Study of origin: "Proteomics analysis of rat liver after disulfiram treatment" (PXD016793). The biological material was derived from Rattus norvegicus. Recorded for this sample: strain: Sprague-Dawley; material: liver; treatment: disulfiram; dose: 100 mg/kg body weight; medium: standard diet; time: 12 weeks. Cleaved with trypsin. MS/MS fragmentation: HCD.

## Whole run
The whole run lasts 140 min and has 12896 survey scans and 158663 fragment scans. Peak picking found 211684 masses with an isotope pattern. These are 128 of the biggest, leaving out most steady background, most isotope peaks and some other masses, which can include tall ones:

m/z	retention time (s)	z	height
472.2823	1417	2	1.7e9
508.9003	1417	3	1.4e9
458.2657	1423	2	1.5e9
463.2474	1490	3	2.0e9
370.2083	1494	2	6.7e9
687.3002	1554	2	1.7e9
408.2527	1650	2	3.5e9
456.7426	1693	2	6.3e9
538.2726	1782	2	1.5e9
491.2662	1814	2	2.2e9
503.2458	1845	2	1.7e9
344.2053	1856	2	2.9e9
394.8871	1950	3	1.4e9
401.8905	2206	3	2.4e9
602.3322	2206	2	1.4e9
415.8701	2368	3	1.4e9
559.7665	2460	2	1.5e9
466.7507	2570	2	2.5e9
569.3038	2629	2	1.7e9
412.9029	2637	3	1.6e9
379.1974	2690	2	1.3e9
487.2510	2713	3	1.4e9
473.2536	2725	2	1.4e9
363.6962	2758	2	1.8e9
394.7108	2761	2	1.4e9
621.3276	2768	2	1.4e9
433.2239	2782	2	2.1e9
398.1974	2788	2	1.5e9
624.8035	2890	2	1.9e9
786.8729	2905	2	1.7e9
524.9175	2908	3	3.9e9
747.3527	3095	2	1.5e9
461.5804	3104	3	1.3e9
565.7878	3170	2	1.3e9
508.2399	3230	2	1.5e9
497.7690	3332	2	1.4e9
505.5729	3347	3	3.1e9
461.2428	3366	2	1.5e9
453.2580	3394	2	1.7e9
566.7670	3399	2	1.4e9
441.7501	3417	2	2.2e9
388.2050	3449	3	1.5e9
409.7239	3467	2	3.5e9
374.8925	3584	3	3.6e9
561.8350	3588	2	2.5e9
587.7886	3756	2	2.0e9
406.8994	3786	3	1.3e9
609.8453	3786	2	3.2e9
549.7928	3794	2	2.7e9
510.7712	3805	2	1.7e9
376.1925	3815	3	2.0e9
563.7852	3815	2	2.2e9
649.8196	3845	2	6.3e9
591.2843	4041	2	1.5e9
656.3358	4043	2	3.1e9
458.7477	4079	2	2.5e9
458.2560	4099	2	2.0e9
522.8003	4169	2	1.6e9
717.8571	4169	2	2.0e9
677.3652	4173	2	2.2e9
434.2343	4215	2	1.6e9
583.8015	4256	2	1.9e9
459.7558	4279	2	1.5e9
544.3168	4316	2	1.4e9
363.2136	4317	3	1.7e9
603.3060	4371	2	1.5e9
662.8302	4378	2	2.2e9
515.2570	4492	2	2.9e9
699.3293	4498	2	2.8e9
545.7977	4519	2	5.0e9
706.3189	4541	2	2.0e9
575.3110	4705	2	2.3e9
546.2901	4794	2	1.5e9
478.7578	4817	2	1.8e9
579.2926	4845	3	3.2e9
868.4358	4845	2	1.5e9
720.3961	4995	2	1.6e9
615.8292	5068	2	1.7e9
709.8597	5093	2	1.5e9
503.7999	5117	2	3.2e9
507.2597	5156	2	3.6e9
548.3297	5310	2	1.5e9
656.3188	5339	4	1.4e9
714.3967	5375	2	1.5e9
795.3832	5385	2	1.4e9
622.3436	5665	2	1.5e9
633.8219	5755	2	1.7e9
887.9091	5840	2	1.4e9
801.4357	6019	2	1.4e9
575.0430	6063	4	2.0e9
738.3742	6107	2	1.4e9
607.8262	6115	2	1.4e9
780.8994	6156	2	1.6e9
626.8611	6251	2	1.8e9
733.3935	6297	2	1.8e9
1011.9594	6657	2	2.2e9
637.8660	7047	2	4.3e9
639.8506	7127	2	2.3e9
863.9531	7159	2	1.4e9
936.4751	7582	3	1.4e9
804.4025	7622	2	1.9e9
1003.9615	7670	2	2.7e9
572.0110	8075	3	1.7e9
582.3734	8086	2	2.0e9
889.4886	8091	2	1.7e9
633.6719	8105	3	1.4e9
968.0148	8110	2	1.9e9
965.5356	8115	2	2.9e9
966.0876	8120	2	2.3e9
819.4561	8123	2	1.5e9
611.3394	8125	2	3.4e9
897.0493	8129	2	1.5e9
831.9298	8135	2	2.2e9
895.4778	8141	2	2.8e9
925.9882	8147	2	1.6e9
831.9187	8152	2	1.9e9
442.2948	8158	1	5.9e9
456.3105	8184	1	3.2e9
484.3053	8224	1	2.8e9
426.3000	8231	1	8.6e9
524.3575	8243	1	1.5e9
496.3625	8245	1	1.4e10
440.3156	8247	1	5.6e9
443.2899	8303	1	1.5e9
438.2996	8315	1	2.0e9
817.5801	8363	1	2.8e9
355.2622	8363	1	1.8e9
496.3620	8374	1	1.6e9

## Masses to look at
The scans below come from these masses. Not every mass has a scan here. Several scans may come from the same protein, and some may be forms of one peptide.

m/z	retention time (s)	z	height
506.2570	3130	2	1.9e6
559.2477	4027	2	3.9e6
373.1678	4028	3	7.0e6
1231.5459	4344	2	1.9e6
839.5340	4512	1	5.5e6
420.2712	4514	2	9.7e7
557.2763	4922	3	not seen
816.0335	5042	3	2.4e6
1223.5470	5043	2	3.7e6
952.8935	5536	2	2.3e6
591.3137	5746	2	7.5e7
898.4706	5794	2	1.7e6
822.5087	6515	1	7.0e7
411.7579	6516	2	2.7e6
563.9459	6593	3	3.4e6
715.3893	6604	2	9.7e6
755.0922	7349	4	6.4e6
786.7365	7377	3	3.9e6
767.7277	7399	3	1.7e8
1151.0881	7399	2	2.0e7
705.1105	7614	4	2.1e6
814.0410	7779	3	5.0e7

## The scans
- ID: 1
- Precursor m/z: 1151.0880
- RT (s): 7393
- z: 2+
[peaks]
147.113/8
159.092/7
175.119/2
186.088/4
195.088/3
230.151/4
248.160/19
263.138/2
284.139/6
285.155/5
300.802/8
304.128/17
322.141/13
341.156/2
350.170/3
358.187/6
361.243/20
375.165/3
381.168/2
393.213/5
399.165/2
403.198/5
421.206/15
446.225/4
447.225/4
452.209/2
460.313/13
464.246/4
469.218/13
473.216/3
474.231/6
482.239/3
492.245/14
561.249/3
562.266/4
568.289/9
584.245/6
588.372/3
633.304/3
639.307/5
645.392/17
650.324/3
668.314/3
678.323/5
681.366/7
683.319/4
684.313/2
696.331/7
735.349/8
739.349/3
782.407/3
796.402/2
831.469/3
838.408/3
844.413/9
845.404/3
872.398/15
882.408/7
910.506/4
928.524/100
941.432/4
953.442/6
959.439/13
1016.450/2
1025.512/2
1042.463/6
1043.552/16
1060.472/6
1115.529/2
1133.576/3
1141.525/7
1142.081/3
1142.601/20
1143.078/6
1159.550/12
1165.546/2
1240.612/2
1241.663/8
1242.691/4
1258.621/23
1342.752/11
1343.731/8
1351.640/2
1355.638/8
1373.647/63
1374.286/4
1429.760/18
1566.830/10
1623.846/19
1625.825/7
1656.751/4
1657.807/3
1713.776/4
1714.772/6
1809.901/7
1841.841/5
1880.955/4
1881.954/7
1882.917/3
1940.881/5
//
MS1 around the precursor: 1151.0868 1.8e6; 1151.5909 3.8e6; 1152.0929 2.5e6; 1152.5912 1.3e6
ID: ASYVAWGHSTVVDPWGQVLTK
Estimated confidence: 99%
Close rivals: nothing close
Protein: Omega-amidase NIT2 (Nit2, Q497B0)
Peak labels: y(1) 147.113; immonium W 159.092; int(GQ) 186.088; int(GH) 195.088; y(2)-H2O 230.151; y(2) 248.160; int(YV) 263.138; int(PW) 284.139; int(GQV) 285.155; b(3)-H2O 304.128; b(3) 322.141; int(SYV) 350.170; y(3) 361.243; int(WGH) 381.168; a(4) 393.213; int(DPW) 399.165; b(4)-H2O 403.198; b(4) 421.206; y(4) 460.313; int(PWGQ) 469.218; b(5)-H2O 474.231; b(5) 492.245; int(PWGQV) 568.289; y(5) 588.372; y(6) 645.392; a(6) 650.324; b(6) 678.323; int(PWGQVL) 681.366; b(7) 735.349; y(7) 831.469; a(8) 844.413; b(8) 872.398; y(8)-H2O 910.506; y(8) 928.524; b(9)-H2O 941.432; b(9) 959.439; b(10)-H2O 1042.463; y(9) 1043.552; b(10) 1060.472; b(11)-H2O 1141.525; parent-H2O²⁺ 1142.081; y(10) 1142.601; b(11) 1159.550; b(12)-H2O 1240.612; b(12) 1258.621; y(12) 1342.752; b(13)-H2O 1355.638; b(13) 1373.647; y(13) 1429.760; y(14) 1566.830; y(15) 1623.846; b(15) 1656.751; b(16) 1713.776; b(16) iso1 1714.772; y(16) 1809.901; b(17) 1841.841; y(17) 1880.955; y(17) iso1 1881.954

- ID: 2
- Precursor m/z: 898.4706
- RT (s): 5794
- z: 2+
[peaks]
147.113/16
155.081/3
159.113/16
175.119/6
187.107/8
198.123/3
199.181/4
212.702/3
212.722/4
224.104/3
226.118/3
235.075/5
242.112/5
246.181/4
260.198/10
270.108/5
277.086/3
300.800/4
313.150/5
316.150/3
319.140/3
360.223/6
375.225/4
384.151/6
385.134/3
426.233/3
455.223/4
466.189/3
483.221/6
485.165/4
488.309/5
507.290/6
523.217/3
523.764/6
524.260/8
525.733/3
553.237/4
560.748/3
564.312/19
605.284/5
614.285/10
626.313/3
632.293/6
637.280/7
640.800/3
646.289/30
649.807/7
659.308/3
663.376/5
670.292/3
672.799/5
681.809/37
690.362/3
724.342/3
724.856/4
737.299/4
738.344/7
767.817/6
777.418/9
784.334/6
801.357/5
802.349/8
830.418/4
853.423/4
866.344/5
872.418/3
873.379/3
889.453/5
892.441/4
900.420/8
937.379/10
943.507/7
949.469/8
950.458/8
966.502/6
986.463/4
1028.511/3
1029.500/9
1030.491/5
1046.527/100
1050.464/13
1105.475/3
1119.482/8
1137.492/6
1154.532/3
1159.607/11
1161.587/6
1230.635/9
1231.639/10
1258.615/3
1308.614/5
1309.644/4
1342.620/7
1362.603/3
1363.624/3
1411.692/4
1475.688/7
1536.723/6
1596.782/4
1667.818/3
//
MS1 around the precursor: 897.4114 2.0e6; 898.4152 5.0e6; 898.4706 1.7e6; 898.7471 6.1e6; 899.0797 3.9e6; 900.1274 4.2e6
ID: KAGTEETILYSDIDLK
Estimated confidence: 90%
Close rivals: nothing close
Protein: Omega-amidase NIT2 (Nit2, Q497B0)
Peak labels: y(1) 147.113; y(2) 260.198; y(3) 375.225; y(4) 488.309; b(12)-NH3²⁺ 646.289; y(6) 690.362; b(8) 830.418; y(7) 853.423; parent-H2O²⁺ 889.453; b(9) 943.507; y(8)-NH3 949.469; y(8) 966.502; b(12) 1308.614; b(14) 1536.723; y(14) 1596.782; y(15) 1667.818

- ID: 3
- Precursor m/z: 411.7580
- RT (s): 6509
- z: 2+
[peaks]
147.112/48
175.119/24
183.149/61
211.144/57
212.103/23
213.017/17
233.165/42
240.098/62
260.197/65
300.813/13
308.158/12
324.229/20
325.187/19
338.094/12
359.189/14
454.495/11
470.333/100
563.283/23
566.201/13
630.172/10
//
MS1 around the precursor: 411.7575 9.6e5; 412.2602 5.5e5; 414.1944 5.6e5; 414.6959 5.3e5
ID: (pyro)-QQIPILK
Estimated confidence: 98%
Close rivals: nothing close
Protein: Omega-amidase NIT2 (Nit2, Q497B0)
Peak labels: y(1) 147.112; int(IP-CO) 183.149; int(IP) 211.144; a(2) 212.103; b(2) 240.098; y(2) 260.197; int(IPI) 324.229; a(3) 325.187; y(4) 470.333

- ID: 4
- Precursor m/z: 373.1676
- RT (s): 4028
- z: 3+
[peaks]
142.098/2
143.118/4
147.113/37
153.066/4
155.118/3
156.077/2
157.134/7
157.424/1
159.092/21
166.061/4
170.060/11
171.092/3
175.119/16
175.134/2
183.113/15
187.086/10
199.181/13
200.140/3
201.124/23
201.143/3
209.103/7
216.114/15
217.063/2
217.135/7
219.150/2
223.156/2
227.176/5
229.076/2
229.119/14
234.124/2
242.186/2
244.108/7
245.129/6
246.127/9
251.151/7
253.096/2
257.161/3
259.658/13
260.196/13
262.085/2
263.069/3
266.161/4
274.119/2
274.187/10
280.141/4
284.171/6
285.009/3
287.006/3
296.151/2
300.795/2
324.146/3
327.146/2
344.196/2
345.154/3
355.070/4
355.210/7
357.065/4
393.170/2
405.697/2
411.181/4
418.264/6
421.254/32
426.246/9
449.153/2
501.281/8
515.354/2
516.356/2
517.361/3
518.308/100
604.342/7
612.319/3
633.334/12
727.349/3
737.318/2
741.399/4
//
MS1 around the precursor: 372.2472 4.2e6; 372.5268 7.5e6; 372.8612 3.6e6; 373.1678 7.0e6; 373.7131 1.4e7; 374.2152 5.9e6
ID: GWM(ox)DWAAHK
Estimated confidence: 99%
Close rivals: nothing close
Protein: Protein NDRG2 (Ndrg2, Q8VBU2)
Peak labels: y(1) 147.113; immonium W 159.092; a(2) 216.114; b(2) 244.108; y(2)-H2O 266.161; y(2) 284.171; b(3)-CH4SO 327.146; y(3) 355.210; y(4) 426.246; y(5) 612.319; y(6) 727.349

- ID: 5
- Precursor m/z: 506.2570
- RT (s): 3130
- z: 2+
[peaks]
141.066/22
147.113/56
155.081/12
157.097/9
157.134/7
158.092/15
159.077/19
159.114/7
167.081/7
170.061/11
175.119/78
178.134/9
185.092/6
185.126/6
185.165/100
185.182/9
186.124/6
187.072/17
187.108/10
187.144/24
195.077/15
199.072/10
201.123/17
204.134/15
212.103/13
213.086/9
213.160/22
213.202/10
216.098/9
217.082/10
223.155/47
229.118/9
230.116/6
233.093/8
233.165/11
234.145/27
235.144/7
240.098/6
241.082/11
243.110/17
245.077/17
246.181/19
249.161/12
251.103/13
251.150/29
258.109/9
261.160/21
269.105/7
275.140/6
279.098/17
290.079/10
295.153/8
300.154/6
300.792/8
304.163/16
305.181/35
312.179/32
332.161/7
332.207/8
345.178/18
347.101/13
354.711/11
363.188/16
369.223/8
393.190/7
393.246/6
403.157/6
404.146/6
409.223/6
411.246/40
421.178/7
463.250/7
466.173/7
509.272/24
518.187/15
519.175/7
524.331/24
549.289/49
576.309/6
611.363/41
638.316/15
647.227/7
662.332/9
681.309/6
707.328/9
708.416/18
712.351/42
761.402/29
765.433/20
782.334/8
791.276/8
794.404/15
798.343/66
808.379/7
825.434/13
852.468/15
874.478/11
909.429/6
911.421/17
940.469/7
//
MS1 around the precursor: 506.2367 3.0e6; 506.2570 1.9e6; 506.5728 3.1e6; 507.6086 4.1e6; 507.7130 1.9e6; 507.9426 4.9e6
ID: ADLYSVESK
Estimated confidence: 90%
Close rivals: nothing close
Protein: Omega-amidase NIT2 (Nit2, Q497B0)
Peak labels: y(1) 147.113; a(2) 159.077; b(2) 187.072; y(2) 234.145; b(3) 300.154; y(3)-H2O 345.178; y(3) 363.188; y(5) 549.289; y(6) 712.351; y(7) 825.434; y(8) 940.469
Another precursor seems to contribute: QEYDESGPSIVHR, 3+, precursor 506.24. Ions: y(1) 175.119; b(2) 258.109; y(2) 312.179; y(3) 411.246; y(4) 524.331; y(5) 611.363; y(6) 708.416; y(7) 765.433; y(8) 852.468

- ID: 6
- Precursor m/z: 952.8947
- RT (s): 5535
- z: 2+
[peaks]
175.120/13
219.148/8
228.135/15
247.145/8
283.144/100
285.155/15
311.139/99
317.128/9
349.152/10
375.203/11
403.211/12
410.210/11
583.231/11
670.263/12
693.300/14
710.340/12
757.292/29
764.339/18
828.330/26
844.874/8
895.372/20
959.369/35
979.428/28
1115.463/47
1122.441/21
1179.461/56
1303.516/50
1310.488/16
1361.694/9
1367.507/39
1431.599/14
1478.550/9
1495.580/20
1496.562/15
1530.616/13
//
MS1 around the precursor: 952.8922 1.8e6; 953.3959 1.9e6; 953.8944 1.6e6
ID: YFVQGMGYMASSC(cam)M(ox)TR
Estimated confidence: 99%
Close rivals: nothing close
Protein: Protein NDRG2 (Ndrg2, Q8VBU2)
Peak labels: y(1) 175.120; int(FV-CO) 219.148; int(VQ) 228.135; int(FV) 247.145; a(2) 283.144; int(VQG) 285.155; b(2) 311.139; int(QGM) 317.128; int(FVQ) 375.203; b(3) 410.210; y(4) 583.231; y(5) 670.263; y(6)-CH4SO 693.300; y(6) 757.292; y(7)-CH4SO 764.339; y(7) 828.330; y(8)-CH4SO 895.372; y(8) 959.369; y(10)-CH4SO 1115.463; y(9) 1122.441; y(10) 1179.461; y(12)-CH4SO 1303.516; y(11) 1310.488; y(12) 1367.507; y(13)-NH3 1478.550; y(13) 1495.580

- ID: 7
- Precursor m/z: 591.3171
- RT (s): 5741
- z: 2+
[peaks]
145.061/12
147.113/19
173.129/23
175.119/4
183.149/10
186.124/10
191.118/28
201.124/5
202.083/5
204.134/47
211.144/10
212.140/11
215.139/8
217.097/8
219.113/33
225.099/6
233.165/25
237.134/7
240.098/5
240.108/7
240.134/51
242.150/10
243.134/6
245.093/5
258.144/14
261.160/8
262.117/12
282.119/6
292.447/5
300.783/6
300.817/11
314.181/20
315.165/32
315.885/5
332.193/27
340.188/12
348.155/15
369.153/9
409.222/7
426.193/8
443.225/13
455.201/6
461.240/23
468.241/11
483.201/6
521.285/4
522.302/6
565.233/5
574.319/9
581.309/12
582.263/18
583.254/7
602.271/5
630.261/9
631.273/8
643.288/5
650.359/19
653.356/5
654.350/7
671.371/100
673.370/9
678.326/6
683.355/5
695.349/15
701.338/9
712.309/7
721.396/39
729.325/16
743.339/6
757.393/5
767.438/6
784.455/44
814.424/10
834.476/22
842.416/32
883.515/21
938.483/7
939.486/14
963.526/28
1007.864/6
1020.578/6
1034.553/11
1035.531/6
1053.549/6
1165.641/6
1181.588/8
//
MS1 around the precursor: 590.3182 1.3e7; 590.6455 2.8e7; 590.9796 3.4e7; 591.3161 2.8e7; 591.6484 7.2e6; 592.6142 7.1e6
ID: FAELAQIYAR
Estimated confidence: 99%
Close rivals: nothing close
Protein: Omega-amidase NIT2 (Nit2, Q497B0)
Peak labels: y(1) 175.119; a(2) 191.118; b(2) 219.113; b(3) 348.155; y(3) 409.222; b(4)-H2O 443.225; b(4) 461.240; y(4) 522.302; y(5) 650.359; y(6) 721.396; y(7) 834.476; y(8) 963.526; y(9) 1034.553

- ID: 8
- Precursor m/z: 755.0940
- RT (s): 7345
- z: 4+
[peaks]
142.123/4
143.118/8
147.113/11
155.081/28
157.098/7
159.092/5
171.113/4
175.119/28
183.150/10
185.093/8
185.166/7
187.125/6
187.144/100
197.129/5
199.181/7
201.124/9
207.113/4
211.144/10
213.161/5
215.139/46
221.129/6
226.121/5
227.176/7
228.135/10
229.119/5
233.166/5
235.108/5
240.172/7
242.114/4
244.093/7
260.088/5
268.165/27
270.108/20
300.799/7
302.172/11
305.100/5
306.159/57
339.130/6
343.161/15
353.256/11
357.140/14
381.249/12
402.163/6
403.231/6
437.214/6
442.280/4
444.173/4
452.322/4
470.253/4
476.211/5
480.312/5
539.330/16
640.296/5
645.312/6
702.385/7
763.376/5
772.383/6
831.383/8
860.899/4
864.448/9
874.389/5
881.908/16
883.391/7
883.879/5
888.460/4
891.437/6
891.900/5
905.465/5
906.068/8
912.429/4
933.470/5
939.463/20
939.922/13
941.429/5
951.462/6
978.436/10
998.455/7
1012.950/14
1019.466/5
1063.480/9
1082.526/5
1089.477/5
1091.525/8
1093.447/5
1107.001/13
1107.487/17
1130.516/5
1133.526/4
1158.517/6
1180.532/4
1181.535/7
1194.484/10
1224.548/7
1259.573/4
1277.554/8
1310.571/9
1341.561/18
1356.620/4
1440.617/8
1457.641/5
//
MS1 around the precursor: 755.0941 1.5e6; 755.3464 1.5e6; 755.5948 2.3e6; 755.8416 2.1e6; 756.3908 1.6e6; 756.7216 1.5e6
ID: TLSPGDSFSTFDTP(ox)YCRVGLGICYDMR
Estimated confidence: 75%
Close rivals: TLSPGDSFSTFDTPYCRVGLGICYDM(ox)R (confidence 15%)
Protein: Omega-amidase NIT2 (Nit2, Q497B0)
Peak labels for the leading candidate: y(1) 175.119; a(2) 187.144; b(2)-H2O 197.129; b(2) 215.139; int(GLG) 228.135; int(SPG) 242.114; int(GDS) 260.088; int(PGD) 270.108; b(3) 302.172; y(2) 306.159; int(SPGD) 357.140; b(7)-H2O 640.296; y(14)²⁺ 831.383; b(9)-H2O 874.389; y(15)²⁺ 881.908; y(24)³⁺ 906.068; y(17)²⁺ 1012.950; y(18)²⁺ 1063.480; y(19)²⁺ 1107.001; y(20)²⁺ 1180.532

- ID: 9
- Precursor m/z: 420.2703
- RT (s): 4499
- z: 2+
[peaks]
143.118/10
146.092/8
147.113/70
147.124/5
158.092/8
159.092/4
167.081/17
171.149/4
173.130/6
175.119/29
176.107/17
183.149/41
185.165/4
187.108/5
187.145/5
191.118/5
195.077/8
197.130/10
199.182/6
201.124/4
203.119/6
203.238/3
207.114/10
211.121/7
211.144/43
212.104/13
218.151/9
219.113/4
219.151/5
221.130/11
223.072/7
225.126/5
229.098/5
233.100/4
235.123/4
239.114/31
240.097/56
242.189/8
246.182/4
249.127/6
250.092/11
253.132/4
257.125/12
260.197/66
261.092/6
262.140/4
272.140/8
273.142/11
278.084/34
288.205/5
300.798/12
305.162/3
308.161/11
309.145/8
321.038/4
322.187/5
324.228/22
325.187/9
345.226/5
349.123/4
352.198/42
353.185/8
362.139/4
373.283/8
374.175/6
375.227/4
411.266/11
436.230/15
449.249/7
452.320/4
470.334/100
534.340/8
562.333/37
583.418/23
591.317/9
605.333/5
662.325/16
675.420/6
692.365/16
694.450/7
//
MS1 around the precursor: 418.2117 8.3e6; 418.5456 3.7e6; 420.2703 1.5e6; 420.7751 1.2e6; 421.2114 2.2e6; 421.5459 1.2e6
Against scan 3, the neutral mass is about 17.02 Da heavier. The peaks in common include that scan's y(1), y(2) and y(4). Shifted by that mass: that scan's b(2) to 257.125.
ID: QQIPILK
Estimated confidence: 99%
Close rivals: nothing close
Protein: Omega-amidase NIT2 (Nit2, Q497B0)
Peak labels: y(1) 147.113; int(IP-CO) 183.149; int(IP) 211.144; b(2)-H2O 239.114; b(2)-NH3 240.097; y(2)-H2O 242.189; b(2) 257.125; y(2) 260.197; int(IPI) 324.228; b(3)-H2O 352.198; b(3)-NH3 353.185; y(3) 373.283; parent-H2O²⁺ 411.266; b(4)-H2O 449.249; y(4)-H2O 452.320; y(4) 470.334; b(5)-H2O 562.333; y(5) 583.418; b(6)-H2O 675.420; y(6)-NH3 694.450

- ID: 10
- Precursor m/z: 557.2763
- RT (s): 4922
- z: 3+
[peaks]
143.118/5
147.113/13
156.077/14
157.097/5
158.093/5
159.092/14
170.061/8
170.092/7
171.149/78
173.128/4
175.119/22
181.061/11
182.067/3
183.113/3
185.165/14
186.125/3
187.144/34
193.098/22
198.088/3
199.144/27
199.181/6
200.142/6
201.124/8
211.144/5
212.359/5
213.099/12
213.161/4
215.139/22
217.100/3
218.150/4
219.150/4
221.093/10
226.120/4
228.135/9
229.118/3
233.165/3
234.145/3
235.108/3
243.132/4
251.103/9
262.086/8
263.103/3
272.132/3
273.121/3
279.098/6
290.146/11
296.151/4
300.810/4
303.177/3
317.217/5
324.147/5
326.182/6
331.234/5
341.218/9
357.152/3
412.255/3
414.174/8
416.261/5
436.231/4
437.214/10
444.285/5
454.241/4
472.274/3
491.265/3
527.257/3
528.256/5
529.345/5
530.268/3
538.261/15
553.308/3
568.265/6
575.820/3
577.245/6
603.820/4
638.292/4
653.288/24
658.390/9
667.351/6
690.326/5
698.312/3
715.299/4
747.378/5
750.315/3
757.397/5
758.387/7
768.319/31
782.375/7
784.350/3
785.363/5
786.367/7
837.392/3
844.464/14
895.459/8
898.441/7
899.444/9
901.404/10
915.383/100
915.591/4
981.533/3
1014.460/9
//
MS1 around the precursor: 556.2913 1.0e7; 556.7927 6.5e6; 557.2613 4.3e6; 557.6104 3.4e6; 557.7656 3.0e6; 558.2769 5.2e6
ID: NM(ox)TTGPAHWELLQR
Estimated confidence: 90%
Close rivals: nothing close
Protein: Omega-amidase NIT2 (Nit2, Q497B0)
Peak labels: y(1)-NH3 158.093; immonium W 159.092; y(1) 175.119; b(2)-CH4SO 198.088; b(2) 262.086; y(2) 303.177; y(3) 416.261; y(7)²⁺ 491.265; y(4) 529.345; y(10)²⁺ 603.820; y(5) 658.390; y(6) 844.464; y(7) 981.533

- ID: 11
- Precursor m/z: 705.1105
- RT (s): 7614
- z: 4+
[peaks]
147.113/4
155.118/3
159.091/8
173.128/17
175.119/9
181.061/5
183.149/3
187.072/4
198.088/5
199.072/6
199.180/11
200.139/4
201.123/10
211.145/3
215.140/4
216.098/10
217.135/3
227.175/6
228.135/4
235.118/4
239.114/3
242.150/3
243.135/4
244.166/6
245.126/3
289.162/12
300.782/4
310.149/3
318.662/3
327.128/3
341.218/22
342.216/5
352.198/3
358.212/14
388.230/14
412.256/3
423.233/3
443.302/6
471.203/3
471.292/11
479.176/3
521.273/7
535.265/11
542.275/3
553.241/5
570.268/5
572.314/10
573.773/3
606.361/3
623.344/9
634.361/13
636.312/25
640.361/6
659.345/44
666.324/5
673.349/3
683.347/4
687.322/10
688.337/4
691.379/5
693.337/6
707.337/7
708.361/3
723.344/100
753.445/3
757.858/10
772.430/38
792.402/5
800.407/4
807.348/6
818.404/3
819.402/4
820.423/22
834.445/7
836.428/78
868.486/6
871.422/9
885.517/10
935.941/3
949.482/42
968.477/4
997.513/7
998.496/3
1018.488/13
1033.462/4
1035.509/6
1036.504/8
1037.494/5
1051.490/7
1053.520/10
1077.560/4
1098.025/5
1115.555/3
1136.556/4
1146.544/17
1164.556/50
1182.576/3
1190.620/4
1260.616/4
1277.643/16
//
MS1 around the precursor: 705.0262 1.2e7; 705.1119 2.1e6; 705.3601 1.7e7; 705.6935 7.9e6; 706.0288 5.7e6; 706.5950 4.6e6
ID: SLITHAPNLENIELYWNSYNNRR
Estimated confidence: 90%
Close rivals: nothing close
Protein: Protein NDRG2 (Ndrg2, Q8VBU2)
Peak labels: immonium W 159.091; a(2) 173.128; y(1) 175.119; b(2) 201.123; y(4)-NH3 542.275; b(6) 623.344; y(22)⁴⁺ 683.347; y(10)²⁺ 693.337; b(13)-NH3²⁺ 708.361; y(11)²⁺ 757.858; b(8) 834.445; y(13)²⁺ 871.422; y(14)²⁺ 935.941; y(17)²⁺ 1098.025; b(11) 1190.620

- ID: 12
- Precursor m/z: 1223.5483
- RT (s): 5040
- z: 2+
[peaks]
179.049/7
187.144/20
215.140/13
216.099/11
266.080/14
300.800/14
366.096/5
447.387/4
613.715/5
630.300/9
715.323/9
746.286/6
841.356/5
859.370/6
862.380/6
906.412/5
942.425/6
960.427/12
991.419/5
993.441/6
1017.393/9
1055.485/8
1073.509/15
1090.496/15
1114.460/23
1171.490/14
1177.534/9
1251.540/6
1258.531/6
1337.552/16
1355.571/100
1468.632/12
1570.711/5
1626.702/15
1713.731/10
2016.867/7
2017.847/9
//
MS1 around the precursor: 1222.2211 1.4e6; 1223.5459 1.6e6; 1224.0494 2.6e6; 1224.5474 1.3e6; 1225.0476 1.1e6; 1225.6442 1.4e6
ID: TLSQSSESGTLPSGPPGHTMEVSC(cam)
Estimated confidence: 99%
Close rivals: nothing close
Protein: Protein NDRG2 (Ndrg2, Q8VBU2)
Peak labels: y(1) 179.049; a(2) 187.144; b(2) 215.140; int(SQ) 216.099; y(2) 266.080; b(7)-H2O 715.323; b(9)-H2O 859.370; b(10)-H2O 960.427; y(9) 1017.393; b(11)-H2O 1073.509; y(10) 1114.460; y(11) 1171.490; y(12) 1258.531; y(13)-H2O 1337.552; y(13) 1355.571; y(14) 1468.632; y(16) 1626.702; y(17) 1713.731; y(20) 2016.867

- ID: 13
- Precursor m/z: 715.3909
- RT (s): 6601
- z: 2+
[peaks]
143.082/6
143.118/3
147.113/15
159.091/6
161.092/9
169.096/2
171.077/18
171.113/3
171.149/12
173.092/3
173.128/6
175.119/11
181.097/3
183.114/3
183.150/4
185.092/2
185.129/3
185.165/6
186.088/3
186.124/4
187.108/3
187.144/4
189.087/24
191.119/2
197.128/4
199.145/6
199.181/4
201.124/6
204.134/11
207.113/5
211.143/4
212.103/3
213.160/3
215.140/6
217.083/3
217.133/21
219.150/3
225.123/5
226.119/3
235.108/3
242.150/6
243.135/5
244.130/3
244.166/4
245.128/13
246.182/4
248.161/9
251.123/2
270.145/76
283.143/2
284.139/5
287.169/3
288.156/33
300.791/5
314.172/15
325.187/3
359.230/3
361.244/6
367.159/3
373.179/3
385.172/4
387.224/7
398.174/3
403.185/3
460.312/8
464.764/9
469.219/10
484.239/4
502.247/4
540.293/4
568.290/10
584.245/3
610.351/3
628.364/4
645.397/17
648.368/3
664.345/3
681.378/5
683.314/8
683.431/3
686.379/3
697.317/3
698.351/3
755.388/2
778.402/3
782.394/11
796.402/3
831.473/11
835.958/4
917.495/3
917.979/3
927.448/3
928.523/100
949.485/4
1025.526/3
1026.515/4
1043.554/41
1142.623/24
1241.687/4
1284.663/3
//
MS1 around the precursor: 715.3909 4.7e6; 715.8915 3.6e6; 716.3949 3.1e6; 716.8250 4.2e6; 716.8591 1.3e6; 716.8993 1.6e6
Compared with scan 1, the neutral mass is about 871.39 Da lighter. The peaks in common include that scan's y(2), y(3), y(4), y(6), y(7), y(8), y(9) and y(10). Moved by the same mass: scan 1's b(11) to 288.156 (b(3) here), b(12) to 387.224 (b(4) here), b(13) to 502.247 (b(5) here).
ID: STVVDPWGQVLTK
Estimated confidence: 99%
Close rivals: nothing close
Protein: Omega-amidase NIT2 (Nit2, Q497B0)
Peak labels: y(1) 147.113; immonium W 159.091; a(2) 161.092; b(2)-H2O 171.077; int(VV-CO) 171.149; int(TV-CO) 173.128; int(TV-H2O) 183.114; int(VL-CO) 185.165; int(GQ) 186.088; int(LT-CO) 187.144; b(2) 189.087; int(LT-H2O) 197.128; int(VV) 199.145; int(TV) 201.124; int(VL) 213.160; int(LT) 215.140; y(2) 248.161; b(3)-H2O 270.145; int(PW) 284.139; b(3) 288.156; int(VVD) 314.172; a(4) 359.230; y(3) 361.244; b(4) 387.224; y(4) 460.312; y(8)²⁺ 464.764; int(PWGQ) 469.219; b(5)-H2O 484.239; b(5) 502.247; int(PWGQV) 568.290; y(6)-NH3 628.364; y(6) 645.397; y(7) 831.473; y(8) 928.523; y(9)-NH3 1026.515; y(9) 1043.554; y(10) 1142.623; y(11) 1241.687

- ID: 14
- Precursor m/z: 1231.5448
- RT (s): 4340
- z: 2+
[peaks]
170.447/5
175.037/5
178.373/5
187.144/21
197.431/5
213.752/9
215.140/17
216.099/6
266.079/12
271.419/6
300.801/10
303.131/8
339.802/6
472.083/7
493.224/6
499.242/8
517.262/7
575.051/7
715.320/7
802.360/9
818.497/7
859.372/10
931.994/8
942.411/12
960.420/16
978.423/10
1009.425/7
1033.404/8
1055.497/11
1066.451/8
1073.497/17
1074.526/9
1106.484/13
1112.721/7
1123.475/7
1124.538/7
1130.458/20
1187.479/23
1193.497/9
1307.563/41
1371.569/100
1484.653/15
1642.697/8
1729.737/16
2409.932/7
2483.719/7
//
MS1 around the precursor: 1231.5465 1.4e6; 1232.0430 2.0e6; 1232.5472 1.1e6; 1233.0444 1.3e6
Relative to scan 12, the neutral mass is about 15.99 Da heavier. Recurring here: scan 12's b(2) and y(2). Moved by the same mass: scan 12's y(9) to 1033.404, y(10) to 1130.458, y(11) to 1187.479, y(13) to 1371.569, y(14) to 1484.653.
ID: TLSQSSESGTLPSGPPGHTM(ox)EVSC(cam)
Estimated confidence: 90%
Close rivals: nothing close
Protein: Protein NDRG2 (Ndrg2, Q8VBU2)
Peak labels: a(2) 187.144; b(2) 215.140; int(SQ) 216.099; y(2) 266.079; int(SQS) 303.131; b(5)-H2O 499.242; b(5) 517.262; b(7)-H2O 715.320; b(8)-H2O 802.360; b(9)-H2O 859.372; b(10)-H2O 960.420; b(10) 978.423; y(9) 1033.404; b(11)-H2O 1073.497; y(11)-CH4SO 1123.475; y(10) 1130.458; y(11) 1187.479; y(13)-CH4SO 1307.563; y(13) 1371.569; y(14) 1484.653; y(16) 1642.697; y(17) 1729.737

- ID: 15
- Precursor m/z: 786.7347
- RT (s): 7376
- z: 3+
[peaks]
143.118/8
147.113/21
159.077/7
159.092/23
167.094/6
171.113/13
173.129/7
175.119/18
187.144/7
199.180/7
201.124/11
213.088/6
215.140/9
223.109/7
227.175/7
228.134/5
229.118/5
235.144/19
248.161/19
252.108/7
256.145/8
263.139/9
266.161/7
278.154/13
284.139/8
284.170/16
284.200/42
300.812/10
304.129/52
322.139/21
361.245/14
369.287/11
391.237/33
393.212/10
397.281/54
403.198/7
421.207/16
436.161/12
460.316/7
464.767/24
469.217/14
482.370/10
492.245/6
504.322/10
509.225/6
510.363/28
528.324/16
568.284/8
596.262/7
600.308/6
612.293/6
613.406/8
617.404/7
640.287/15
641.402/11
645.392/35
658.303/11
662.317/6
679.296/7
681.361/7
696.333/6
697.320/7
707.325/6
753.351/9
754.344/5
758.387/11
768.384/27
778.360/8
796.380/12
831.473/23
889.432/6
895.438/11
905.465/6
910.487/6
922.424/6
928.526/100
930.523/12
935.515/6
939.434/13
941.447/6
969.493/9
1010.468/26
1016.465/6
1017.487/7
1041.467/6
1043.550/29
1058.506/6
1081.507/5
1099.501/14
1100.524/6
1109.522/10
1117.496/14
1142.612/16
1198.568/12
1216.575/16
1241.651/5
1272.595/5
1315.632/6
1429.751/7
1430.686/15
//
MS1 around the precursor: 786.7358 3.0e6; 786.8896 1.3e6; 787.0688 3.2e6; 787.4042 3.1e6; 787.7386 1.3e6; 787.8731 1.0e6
Relative to scan 1, this peptide measures about 57.02 Da heavier. The peaks in common include that scan's y(2), y(3), y(4), y(6), y(7), y(8), y(9) and y(10). Shifted by that mass: that scan's b(9) to 1016.465, b(10) to 1117.496, b(11) to 1216.575, b(12) to 1315.632.
ID: ASYVAWGH(cam)STVVDPWGQVLTK
Estimated confidence: 70%
Close rivals: other (confidence 30%)
Protein: Omega-amidase NIT2 (Nit2, Q497B0), if the peptide is right
Peak labels: y(1) 147.113; b(2) 159.077; immonium W 159.092; y(2) 248.161; b(3)-H2O 304.129; b(3) 322.139; y(3) 361.245; a(4) 393.212; b(4)-H2O 403.198; b(4) 421.207; y(4) 460.316; y(8)²⁺ 464.767; int(PWGQ) 469.217; b(5) 492.245; int(AWGH(cam)) 509.225; int(PWGQV) 568.284; y(6) 645.392; y(7) 831.473; y(8) 928.526; y(17)²⁺ 969.493; b(9) 1016.465; y(9) 1043.550; b(10)-H2O 1099.501; b(10) 1117.496; y(10) 1142.612; b(11)-H2O 1198.568; b(11) 1216.575; b(12) 1315.632

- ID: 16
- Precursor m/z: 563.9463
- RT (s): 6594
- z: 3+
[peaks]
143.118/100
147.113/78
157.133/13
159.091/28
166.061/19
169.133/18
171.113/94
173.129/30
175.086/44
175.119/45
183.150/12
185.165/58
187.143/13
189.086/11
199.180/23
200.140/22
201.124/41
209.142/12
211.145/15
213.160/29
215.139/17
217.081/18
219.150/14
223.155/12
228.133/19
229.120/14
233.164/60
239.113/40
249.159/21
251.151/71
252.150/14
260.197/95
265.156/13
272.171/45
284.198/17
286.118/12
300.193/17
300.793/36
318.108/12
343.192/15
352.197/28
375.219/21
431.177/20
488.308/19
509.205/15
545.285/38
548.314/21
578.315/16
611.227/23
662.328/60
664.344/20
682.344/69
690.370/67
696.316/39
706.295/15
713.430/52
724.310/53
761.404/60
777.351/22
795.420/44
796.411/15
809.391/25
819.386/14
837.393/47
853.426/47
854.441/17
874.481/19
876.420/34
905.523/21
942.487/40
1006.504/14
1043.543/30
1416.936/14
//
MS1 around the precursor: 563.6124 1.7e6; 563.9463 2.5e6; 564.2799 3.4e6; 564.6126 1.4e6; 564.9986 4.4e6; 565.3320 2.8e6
Against scan 2, this peptide measures about 106.11 Da lighter. The peaks in common include that scan's y(1), y(2), y(3), y(4), y(6) and y(7). Moved by the same mass: that scan's b(8) to 724.310 (b(7) here), b(9) to 837.393 (b(8) here).
ID: AGTEETILYSDIDLK, carrying a sodium ion in place of a proton (+21.982 Da) at an undetermined site
Estimated confidence: 90%
Close rivals: nothing close
Protein: Omega-amidase NIT2 (Nit2, Q497B0)
Peak labels: y(1) 147.113; y(2) 260.197; y(3) 375.219; int(SDID) 431.177; y(4) 488.308; b(6) 611.227; y(6) 690.370; a(7) 696.316; b(7)-H2O 706.295; b(7) 724.310; b(8)-H2O 819.386; b(8) 837.393; y(7) 853.426

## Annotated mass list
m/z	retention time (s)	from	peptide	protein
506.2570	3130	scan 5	ADLYSVESK	Nit2
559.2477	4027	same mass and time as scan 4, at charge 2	GWM(ox)DWAAHK	Ndrg2
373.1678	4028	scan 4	GWM(ox)DWAAHK	Ndrg2
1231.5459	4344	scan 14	TLSQSSESGTLPSGPPGHTM(ox)EVSC(cam)	Ndrg2
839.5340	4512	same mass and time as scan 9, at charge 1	QQIPILK	Nit2
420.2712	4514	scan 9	QQIPILK	Nit2
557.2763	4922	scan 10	NM(ox)TTGPAHWELLQR	Nit2
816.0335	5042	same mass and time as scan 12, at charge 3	TLSQSSESGTLPSGPPGHTMEVSC(cam)	Ndrg2
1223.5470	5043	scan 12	TLSQSSESGTLPSGPPGHTMEVSC(cam)	Ndrg2
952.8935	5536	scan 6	YFVQGMGYMASSC(cam)M(ox)TR	Ndrg2
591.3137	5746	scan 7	FAELAQIYAR	Nit2
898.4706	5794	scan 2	KAGTEETILYSDIDLK	Nit2
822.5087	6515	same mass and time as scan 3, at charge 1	(pyro)-QQIPILK	Nit2
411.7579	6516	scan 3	(pyro)-QQIPILK	Nit2
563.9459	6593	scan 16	AGTEETILYSDIDLK, carrying a sodium ion in place of a proton (+21.982 Da) at an undetermined site	Nit2
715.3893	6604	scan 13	STVVDPWGQVLTK	Nit2
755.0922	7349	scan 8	TLSPGDSFSTFDTP(ox)YCRVGLGICYDMR (site uncertain)	Nit2
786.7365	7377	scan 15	ASYVAWGH(cam)STVVDPWGQVLTK (uncertain)	Nit2, if the peptide is right
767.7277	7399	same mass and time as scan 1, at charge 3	ASYVAWGHSTVVDPWGQVLTK	Nit2
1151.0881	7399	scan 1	ASYVAWGHSTVVDPWGQVLTK	Nit2
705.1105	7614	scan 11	SLITHAPNLENIELYWNSYNNRR	Ndrg2
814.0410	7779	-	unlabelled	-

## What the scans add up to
- Scans 1, 2, 3, 5, 7, 8, 9, 10, 13 and 16: 9 peptides of Omega-amidase NIT2 (Nit2, Q497B0). These scans cover residues 131-167, 180-193, 214-249, 256-262 and 266-274 of its 276 residues. Scan 15 may belong here too.
- Scans 4, 6, 11, 12 and 14: 4 peptides of Protein NDRG2 (Ndrg2, Q8VBU2). These scans cover residues 177-185, 219-241, 309-324 and 348-371 of its 371 residues.